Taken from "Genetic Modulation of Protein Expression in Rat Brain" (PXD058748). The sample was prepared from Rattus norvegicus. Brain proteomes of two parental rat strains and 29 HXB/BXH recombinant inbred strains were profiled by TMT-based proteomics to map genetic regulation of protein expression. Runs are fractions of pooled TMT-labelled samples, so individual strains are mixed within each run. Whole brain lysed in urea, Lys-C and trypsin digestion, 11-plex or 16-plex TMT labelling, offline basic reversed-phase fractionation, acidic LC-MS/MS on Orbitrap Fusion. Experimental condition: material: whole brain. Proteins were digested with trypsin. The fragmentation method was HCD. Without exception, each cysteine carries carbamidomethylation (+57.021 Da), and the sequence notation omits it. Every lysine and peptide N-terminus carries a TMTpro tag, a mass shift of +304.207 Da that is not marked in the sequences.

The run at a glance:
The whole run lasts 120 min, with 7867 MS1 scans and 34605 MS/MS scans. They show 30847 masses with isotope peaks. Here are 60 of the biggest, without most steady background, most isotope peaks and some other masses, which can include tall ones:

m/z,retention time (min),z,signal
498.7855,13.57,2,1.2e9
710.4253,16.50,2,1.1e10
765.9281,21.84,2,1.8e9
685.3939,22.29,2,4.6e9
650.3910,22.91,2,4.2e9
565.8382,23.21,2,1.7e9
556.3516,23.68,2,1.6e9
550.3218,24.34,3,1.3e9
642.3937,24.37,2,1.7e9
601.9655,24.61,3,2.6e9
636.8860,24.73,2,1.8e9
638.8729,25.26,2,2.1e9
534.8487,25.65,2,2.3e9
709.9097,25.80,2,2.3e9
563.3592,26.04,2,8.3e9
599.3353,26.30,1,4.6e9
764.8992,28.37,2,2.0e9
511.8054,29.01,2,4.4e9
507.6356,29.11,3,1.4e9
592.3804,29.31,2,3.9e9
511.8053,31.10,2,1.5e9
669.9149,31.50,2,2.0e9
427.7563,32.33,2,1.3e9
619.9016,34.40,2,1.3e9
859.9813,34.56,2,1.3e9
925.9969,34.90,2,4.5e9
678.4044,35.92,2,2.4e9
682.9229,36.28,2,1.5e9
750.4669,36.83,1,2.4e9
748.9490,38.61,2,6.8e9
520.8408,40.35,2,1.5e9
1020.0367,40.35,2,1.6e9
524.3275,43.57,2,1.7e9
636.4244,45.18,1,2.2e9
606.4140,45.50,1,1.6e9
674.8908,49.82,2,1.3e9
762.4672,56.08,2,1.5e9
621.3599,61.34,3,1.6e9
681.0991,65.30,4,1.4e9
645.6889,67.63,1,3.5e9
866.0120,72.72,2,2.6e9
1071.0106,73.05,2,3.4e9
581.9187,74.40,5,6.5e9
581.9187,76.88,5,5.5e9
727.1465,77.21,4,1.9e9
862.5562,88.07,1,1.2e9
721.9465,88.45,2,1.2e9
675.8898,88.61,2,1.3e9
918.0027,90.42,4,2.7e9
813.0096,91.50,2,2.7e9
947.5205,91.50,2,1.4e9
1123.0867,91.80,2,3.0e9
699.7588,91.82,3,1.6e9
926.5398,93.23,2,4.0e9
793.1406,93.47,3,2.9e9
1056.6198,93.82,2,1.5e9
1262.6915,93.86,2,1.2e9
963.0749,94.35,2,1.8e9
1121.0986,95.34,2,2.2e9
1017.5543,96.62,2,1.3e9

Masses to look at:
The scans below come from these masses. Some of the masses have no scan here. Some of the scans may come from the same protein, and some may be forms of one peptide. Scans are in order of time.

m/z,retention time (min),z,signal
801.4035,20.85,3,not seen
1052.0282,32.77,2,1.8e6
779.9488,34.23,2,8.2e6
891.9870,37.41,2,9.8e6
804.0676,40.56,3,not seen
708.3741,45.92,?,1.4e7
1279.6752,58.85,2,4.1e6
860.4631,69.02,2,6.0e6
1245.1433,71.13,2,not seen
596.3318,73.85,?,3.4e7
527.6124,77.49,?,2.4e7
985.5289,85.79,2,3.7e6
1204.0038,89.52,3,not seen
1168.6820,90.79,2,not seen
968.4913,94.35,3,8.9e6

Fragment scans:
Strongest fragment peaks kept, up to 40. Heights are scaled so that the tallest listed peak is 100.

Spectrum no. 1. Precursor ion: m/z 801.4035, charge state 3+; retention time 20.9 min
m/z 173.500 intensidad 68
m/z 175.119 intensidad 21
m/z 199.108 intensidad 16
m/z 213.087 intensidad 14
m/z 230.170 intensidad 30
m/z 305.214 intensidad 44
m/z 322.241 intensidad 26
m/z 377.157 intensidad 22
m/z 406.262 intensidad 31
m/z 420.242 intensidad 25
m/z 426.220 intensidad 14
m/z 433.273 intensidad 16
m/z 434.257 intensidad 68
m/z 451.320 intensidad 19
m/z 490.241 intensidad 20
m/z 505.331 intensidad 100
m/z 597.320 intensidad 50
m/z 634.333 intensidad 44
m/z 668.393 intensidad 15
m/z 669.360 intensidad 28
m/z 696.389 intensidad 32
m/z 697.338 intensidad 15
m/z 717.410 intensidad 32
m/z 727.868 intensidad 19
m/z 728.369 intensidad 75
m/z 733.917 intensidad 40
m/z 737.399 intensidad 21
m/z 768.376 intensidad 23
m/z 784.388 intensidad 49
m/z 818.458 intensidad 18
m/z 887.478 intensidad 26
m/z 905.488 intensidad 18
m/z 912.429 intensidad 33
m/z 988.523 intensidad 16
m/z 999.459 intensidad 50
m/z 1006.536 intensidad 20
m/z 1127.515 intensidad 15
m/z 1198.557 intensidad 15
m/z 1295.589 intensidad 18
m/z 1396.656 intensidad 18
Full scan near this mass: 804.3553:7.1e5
Fragment ions:
175.12  y_1
426.22  y_3
697.34  y_6
768.38  y_7
912.43  y_9
999.46  y_10
1127.52  y_11
1198.56  y_12
1396.66  y_14
406.26  b_1
505.33  b_2
717.41  b_4
818.46  b_5
905.49  b_6
1006.54  b_7
887.48  b_6-18
988.52  b_7-18
305.21  cleaved tag
ID: TVPDTSTPTAQSGSAAAENHR
Estimated confidence: 99%
From: DNA topoisomerase II binding protein 1 (Topbp1, A0A8I6GM39)

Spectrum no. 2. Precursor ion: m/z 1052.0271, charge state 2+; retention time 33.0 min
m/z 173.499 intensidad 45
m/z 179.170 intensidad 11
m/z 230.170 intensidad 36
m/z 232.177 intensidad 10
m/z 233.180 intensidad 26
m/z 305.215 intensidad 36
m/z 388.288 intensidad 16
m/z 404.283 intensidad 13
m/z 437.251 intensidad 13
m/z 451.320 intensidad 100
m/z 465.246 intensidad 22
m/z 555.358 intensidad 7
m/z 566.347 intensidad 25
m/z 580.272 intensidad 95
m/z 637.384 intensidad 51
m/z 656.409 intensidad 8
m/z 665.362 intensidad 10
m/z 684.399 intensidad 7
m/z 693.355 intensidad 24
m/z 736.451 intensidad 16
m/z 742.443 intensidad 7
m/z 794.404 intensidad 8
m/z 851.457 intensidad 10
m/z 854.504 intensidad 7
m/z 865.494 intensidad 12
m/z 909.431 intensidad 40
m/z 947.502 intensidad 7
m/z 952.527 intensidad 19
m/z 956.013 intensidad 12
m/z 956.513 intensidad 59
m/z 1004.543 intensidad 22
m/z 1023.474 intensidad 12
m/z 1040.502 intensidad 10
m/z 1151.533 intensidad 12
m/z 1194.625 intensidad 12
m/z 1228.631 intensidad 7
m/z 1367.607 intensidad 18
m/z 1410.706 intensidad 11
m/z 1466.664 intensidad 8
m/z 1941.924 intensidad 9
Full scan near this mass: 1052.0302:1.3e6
Fragment ions:
451.32  y_1
566.35  y_2
637.38  y_3
736.45  y_4
865.49  y_5
952.53  y_6
1194.63  y_8
1410.71  y_10
465.25  b_1
580.27  b_2
693.36  b_3
794.40  b_4
909.43  b_5
1023.47  b_6
1151.53  b_7
1367.61  b_9
1466.66  b_10
437.25  a_1
665.36  a_3
305.22  cleaved tag
ID: CDITDNQSEVADK
Estimated confidence: 99%
From: Nuclear pore complex protein Nup93 (Nup93, Q66HC5)

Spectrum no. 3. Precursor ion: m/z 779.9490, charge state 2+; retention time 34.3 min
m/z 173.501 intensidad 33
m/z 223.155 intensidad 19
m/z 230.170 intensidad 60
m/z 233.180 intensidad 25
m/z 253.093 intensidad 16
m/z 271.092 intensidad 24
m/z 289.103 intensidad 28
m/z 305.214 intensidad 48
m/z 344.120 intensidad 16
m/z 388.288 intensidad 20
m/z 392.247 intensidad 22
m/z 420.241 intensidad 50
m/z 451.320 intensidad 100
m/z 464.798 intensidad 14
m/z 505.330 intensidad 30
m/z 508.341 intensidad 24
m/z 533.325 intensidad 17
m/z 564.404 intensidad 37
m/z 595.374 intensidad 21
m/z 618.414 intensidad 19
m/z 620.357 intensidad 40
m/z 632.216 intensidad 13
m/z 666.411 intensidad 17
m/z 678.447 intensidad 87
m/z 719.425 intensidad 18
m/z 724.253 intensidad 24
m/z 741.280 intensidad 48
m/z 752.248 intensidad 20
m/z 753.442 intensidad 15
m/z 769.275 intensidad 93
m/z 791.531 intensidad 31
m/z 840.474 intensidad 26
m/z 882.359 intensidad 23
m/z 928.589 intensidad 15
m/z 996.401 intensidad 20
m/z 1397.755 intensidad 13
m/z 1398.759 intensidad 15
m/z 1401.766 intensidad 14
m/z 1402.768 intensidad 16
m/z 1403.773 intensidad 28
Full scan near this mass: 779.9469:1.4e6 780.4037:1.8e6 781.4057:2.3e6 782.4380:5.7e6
Fragment ions:
451.32  y_1
508.34  y_2
595.37  y_3
666.41  y_4
753.44  y_5
840.47  y_6
420.24  b_1
533.33  b_2
620.36  b_3
719.43  b_4
392.25  a_1
505.33  a_2
305.21  cleaved tag
ID: DLSVSSASGK
Estimated confidence: 99%
From: CRK SH3-binding GNRP (Rapgef1, F1M8L9)

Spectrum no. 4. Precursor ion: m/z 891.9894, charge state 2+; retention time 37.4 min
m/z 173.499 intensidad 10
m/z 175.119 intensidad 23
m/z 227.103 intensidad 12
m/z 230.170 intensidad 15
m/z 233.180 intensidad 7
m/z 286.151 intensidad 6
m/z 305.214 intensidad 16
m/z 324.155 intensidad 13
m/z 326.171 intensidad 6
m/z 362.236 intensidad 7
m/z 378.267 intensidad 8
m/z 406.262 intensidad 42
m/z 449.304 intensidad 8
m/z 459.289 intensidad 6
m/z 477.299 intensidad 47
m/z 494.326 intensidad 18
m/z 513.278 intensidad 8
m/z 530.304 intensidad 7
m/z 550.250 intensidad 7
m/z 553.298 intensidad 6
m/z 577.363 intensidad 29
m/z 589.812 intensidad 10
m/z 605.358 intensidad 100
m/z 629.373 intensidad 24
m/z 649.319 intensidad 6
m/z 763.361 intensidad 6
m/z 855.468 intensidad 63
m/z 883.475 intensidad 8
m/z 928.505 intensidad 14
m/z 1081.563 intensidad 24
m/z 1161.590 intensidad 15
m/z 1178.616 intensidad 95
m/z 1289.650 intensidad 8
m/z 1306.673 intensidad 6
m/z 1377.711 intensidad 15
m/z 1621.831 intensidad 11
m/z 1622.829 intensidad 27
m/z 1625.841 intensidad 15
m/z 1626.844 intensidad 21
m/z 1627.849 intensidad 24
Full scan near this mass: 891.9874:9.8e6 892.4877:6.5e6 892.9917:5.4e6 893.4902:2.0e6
Fragment ions:
175.12  y_1
530.30  y_4
629.37  y_5
855.47  y_7
1081.56  y_9
1178.62  y_10
589.81  y_10(2+)
1306.67  y_11
1377.71  y_12
406.26  b_1
477.30  b_2
605.36  b_3
928.51  b_6
286.15  y_2-17
513.28  y_4-17
1161.59  y_10-17
1289.65  y_11-17
459.29  b_2-18
378.27  a_1
449.30  a_2
577.36  a_3
883.48  precursor-17(2+)
227.10  internal PE
324.16  internal PPE
326.17  internal PEV
550.25  internal PPEPE
553.30  internal PEVNL
649.32  internal PPEPEV
305.21  cleaved tag
ID: TAQPPEPEVNLQR
Estimated confidence: 99%
From: Protein kinase C theta type (Prkcq, Q9WTQ0)

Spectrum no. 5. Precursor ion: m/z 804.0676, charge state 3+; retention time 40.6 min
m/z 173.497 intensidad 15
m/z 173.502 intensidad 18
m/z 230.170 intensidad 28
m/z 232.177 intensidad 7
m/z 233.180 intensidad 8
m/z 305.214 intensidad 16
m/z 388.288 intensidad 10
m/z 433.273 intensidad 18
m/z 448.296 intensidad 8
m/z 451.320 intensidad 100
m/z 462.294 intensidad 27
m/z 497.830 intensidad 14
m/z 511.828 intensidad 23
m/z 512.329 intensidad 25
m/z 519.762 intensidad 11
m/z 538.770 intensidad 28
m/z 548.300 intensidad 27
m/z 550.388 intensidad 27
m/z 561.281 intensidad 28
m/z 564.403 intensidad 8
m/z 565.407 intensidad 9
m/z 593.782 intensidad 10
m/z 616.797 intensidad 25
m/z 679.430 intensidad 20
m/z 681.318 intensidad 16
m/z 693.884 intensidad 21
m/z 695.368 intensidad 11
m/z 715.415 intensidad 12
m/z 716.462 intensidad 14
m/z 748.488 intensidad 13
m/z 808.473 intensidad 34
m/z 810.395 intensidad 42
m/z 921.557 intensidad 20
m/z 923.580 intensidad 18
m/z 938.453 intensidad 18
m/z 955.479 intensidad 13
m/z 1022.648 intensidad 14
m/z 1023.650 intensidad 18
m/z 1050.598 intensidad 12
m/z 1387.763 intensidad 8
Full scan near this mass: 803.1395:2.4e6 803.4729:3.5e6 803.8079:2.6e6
Fragment ions:
451.32  y_1
550.39  y_2
679.43  y_3
808.47  y_4
921.56  y_5
1050.60  y_6
433.27  b_1
548.30  b_2
695.37  b_3
810.40  b_4
938.45  b_5
305.21  cleaved tag
ID: QDFDQM[Oxidation]M[Oxidation]QEIEEVK
Estimated confidence: 90%
From: Proton-coupled zinc antiporter SLC30A9, mitochondrial (Slc30a9, A0A8I5ZUD8)

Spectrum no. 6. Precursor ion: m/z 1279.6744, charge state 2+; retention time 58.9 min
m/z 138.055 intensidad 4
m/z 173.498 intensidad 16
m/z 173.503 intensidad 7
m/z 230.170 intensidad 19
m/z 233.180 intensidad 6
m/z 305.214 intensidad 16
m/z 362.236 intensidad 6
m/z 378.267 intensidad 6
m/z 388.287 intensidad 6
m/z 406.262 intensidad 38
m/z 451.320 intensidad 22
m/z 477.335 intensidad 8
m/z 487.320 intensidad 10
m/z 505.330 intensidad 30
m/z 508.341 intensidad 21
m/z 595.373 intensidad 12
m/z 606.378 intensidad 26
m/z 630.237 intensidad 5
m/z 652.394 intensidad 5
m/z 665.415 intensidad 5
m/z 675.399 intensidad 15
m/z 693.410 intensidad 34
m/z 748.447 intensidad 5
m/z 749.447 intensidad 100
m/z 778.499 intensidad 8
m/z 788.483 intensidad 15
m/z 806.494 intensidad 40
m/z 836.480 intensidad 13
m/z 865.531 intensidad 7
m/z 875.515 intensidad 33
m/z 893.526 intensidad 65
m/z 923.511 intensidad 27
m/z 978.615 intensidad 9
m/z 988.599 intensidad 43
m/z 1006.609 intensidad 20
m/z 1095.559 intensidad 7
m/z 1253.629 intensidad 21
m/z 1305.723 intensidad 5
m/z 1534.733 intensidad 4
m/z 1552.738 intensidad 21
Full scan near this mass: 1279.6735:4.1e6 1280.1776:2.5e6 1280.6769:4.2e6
Fragment ions:
451.32  y_1
508.34  y_2
595.37  y_3
652.39  y_4
749.45  y_5
836.48  y_6
923.51  y_7
1095.56  y_9
1253.63  y_11
1552.74  y_14
406.26  b_1
505.33  b_2
606.38  b_3
693.41  b_4
806.49  b_5
893.53  b_6
1006.61  b_7
1305.72  b_10
1534.73  y_14-18
487.32  b_2-18
675.40  b_4-18
788.48  b_5-18
875.52  b_6-18
988.60  b_7-18
378.27  a_1
477.34  a_2
665.42  a_4
778.50  a_5
865.53  a_6
978.62  a_7
305.21  cleaved tag
ID: TVTSLSLPSDGTGDSSPGSGK
Estimated confidence: 99%
From: GPRIN family member 3 (Gprin3, A0ABK0LZG4)

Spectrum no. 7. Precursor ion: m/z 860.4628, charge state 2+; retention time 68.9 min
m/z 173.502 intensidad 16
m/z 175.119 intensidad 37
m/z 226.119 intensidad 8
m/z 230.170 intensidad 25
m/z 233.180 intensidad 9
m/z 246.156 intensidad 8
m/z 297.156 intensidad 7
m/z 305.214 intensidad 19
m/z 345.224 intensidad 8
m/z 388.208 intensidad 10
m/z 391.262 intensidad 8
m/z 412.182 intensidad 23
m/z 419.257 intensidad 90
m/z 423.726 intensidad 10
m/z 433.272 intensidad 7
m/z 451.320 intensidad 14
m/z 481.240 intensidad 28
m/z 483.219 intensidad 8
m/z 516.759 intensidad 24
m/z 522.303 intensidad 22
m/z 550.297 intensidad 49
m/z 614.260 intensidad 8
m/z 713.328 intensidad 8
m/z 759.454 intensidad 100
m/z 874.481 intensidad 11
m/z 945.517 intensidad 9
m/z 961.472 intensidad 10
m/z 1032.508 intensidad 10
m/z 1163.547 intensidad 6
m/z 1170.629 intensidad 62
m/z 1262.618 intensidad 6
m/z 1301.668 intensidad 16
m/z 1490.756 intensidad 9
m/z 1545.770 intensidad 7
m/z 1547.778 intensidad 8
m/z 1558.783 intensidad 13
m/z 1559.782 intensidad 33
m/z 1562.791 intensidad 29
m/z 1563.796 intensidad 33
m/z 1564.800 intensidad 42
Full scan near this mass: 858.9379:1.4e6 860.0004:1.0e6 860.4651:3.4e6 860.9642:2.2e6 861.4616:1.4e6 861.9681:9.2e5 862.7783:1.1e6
Fragment ions:
175.12  y_1
246.16  y_2
345.22  y_3
759.45  y_7
874.48  y_8
945.52  y_9
1170.63  y_11
1301.67  y_12
419.26  b_1
550.30  b_2
961.47  b_6
1032.51  b_7
1163.55  b_8
1262.62  b_9
391.26  a_1
522.30  a_2
226.12  internal PQ
297.16  internal PQA
412.18  internal PQAD
483.22  internal PQADA
614.26  internal PQADAM
305.21  cleaved tag
ID: NMPQADAMVLVAR
Estimated confidence: 99%
From: Nuclear receptor coactivator 5 (Ncoa5, A0A8I6AHM9)

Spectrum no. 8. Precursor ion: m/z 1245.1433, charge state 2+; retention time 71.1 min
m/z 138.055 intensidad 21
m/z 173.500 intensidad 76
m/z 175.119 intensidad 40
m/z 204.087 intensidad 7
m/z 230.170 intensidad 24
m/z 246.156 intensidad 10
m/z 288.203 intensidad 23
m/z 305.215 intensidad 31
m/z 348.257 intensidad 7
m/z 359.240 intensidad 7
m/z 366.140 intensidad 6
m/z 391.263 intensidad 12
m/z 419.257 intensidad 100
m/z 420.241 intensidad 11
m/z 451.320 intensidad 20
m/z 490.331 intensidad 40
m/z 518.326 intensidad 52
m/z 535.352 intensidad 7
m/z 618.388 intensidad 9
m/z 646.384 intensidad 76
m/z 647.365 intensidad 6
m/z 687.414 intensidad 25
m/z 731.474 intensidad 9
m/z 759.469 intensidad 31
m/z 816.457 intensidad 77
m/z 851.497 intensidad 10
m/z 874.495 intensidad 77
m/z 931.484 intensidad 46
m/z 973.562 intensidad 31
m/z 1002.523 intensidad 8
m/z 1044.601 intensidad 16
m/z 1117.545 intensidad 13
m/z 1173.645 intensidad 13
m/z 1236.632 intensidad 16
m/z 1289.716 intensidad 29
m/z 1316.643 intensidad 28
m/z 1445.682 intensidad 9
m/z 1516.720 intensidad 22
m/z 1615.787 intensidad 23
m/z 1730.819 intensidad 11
Fragment ions:
175.12  y_1
246.16  y_2
359.24  y_3
687.41  y_7
816.46  y_8
931.48  y_9
1117.55  y_11
1316.64  y_13
1445.68  y_14
1516.72  y_15
1615.79  y_16
1730.82  y_17
419.26  b_1
518.33  b_2
646.38  b_3
759.47  b_4
874.50  b_5
973.56  b_6
1044.60  b_7
1173.65  b_8
391.26  a_1
490.33  a_2
618.39  a_3
731.47  a_4
1236.63  precursor-17(2+)
305.22  cleaved tag
ID: NVQLDVAEAQADDEGGTLIAR
Estimated confidence: 99%
From: Zinc finger FYVE domain-containing protein 1 (Zfyve1, D4A3T4)

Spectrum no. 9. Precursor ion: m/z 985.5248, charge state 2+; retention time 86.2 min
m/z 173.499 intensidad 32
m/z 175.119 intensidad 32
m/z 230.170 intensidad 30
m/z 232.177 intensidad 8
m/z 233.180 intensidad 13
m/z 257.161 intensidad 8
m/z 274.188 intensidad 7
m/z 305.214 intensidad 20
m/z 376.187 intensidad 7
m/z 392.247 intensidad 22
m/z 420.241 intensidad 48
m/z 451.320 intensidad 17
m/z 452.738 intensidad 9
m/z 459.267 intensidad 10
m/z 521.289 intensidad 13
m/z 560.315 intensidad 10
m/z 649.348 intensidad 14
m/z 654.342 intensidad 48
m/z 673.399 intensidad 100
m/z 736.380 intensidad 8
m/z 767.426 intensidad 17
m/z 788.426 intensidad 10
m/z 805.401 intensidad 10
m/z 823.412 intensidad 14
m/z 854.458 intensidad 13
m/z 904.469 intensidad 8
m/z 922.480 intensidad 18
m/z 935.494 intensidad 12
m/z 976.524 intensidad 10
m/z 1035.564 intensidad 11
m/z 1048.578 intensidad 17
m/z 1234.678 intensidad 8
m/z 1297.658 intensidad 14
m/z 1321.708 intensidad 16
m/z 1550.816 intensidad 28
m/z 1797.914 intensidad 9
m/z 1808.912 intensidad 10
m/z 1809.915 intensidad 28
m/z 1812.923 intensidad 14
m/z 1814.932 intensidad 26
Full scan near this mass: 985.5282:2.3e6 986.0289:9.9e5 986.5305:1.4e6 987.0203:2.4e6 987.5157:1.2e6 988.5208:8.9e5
Fragment ions:
175.12  y_1
274.19  y_2
459.27  y_4
560.32  y_5
673.40  y_6
788.43  y_7
935.49  y_8
1048.58  y_9
1234.68  y_11
1321.71  y_12
1550.82  y_14
420.24  b_1
521.29  b_2
649.35  b_3
736.38  b_4
823.41  b_5
922.48  b_6
1035.56  b_7
1297.66  b_9
257.16  y_2-17
805.40  b_5-18
904.47  b_6-18
392.25  a_1
976.52  precursor-18(2+)
376.19  internal LFD
305.21  cleaved tag
ID: DTQSSVLFDITGQVR
Estimated confidence: 99%
From: Major vault protein (Mvp, Q62667)

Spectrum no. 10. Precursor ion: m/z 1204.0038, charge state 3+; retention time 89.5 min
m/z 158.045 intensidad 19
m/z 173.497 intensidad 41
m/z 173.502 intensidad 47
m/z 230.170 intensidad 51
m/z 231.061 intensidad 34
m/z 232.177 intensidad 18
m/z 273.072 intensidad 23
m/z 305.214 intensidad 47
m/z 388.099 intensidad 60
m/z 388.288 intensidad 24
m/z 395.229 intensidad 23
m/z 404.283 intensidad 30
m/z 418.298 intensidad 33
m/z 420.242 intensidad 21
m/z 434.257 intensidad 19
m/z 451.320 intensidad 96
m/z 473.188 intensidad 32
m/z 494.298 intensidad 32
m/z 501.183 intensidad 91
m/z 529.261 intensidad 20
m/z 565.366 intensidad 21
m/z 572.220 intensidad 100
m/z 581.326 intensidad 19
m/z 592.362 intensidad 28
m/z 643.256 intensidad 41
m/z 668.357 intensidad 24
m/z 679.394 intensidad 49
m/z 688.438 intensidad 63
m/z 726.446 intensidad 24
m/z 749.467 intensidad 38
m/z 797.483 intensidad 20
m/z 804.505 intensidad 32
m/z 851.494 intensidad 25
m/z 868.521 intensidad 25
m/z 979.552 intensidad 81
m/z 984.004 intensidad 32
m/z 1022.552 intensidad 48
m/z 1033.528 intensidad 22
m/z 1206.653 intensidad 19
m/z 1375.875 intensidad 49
Fragment ions:
749.47  y_7
1375.88  y_10
688.44  y_10(2+)
592.36  b_3
679.39  b_4
1206.65  b_9
305.21  cleaved tag
ID: TSVSPSTELLPDSTSEEVAPPKPPLPGIR
Estimated confidence: 60%
From: CRK SH3-binding GNRP (Rapgef1, F1M8L9), if the peptide is right

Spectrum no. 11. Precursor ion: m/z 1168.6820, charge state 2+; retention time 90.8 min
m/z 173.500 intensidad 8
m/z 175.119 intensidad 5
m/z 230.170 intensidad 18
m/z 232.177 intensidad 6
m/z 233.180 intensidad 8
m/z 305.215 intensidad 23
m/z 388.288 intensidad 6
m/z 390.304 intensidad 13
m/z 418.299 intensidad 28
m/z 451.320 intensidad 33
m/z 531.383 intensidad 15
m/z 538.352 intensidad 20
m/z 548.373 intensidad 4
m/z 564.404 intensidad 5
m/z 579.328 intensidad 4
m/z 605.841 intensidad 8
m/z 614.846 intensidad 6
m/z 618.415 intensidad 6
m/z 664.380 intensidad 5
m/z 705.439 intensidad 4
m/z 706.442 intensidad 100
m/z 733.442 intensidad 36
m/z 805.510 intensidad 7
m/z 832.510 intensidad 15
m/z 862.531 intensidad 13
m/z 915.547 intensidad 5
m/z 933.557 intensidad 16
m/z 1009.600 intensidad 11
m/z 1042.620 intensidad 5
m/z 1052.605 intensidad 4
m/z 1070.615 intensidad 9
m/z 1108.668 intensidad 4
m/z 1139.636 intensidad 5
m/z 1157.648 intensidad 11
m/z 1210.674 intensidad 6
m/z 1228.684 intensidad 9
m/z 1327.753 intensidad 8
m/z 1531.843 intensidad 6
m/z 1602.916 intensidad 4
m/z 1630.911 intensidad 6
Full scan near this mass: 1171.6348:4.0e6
Fragment ions:
451.32  y_1
538.35  y_2
706.44  y_4
805.51  y_5
862.53  y_6
1009.60  y_7
1108.67  y_8
418.30  b_1
531.38  b_2
618.42  b_3
733.44  b_4
832.51  b_5
933.56  b_6
1070.62  b_7
1157.65  b_8
579.33  b_8(2+)
1228.68  b_9
614.85  b_9(2+)
1327.75  b_10
664.38  b_10(2+)
1531.84  b_12
1630.91  b_13
915.55  b_6-18
1052.61  b_7-18
1139.64  b_8-18
1210.67  b_9-18
605.84  b_9-18(2+)
390.30  a_1
1042.62  a_7
1602.92  a_13
305.22  cleaved tag
ID: ILSDVTHSAVFGVPASK
Estimated confidence: 99%
From: AP2-associated protein kinase 1 (Aak1, P0C1X8)

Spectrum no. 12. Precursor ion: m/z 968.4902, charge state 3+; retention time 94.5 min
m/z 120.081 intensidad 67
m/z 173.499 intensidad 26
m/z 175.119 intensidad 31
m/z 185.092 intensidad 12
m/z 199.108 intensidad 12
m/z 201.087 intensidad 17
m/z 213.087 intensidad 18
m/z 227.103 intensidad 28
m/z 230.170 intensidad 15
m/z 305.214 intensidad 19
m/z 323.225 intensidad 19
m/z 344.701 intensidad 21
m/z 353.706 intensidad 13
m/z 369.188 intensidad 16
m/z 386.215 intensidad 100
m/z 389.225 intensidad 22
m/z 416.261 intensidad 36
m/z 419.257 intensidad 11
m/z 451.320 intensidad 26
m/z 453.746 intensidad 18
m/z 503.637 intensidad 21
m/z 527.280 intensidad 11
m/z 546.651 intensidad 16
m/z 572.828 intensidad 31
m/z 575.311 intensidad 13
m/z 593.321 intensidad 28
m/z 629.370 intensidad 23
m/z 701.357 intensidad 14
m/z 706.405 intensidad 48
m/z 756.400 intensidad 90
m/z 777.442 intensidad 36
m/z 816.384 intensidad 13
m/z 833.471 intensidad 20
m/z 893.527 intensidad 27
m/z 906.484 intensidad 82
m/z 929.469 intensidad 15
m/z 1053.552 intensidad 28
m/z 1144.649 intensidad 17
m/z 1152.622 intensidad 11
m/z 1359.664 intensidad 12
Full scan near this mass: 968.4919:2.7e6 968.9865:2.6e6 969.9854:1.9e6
Fragment ions:
175.12  y_1
416.26  y_3
756.40  y_6
419.26  b_1
593.32  b_3
706.41  b_4
777.44  b_5
906.48  b_6
1053.55  b_7
1152.62  b_8
1359.66  y_12-64
575.31  b_3-18
201.09  internal AE
120.08  Imm-F
305.21  cleaved tag
ID: NSSLAEFVQSLSQTM[Oxidation]GFPQDQIR
Estimated confidence: 90%
From: Ubiquitin carboxyl-terminal hydrolase 7 (Usp7, Q4VSI4)

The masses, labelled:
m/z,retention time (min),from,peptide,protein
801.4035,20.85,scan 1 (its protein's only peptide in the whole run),TVPDTSTPTAQSGSAAAENHR,Topbp1 (rests on one peptide)
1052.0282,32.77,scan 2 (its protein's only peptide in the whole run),CDITDNQSEVADK,Nup93 (rests on one peptide)
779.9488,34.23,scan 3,DLSVSSASGK,Rapgef1
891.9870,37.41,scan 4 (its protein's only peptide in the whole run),TAQPPEPEVNLQR,Prkcq (rests on one peptide)
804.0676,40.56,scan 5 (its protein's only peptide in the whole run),QDFDQM[Oxidation]M[Oxidation]QEIEEVK,Slc30a9 (rests on one peptide)
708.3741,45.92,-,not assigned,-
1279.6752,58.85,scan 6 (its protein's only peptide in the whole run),TVTSLSLPSDGTGDSSPGSGK,Gprin3 (rests on one peptide)
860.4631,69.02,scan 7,NMPQADAMVLVAR,Ncoa5
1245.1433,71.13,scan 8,NVQLDVAEAQADDEGGTLIAR,Zfyve1
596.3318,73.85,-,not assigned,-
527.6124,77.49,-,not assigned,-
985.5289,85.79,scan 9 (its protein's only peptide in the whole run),DTQSSVLFDITGQVR,Mvp (rests on one peptide)
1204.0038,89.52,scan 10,TSVSPSTELLPDSTSEEVAPPKPPLPGIR (uncertain),"Rapgef1, if the peptide is right"
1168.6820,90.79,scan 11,ILSDVTHSAVFGVPASK,Aak1
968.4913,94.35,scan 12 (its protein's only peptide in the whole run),NSSLAEFVQSLSQTM[Oxidation]GFPQDQIR,Usp7 (rests on one peptide)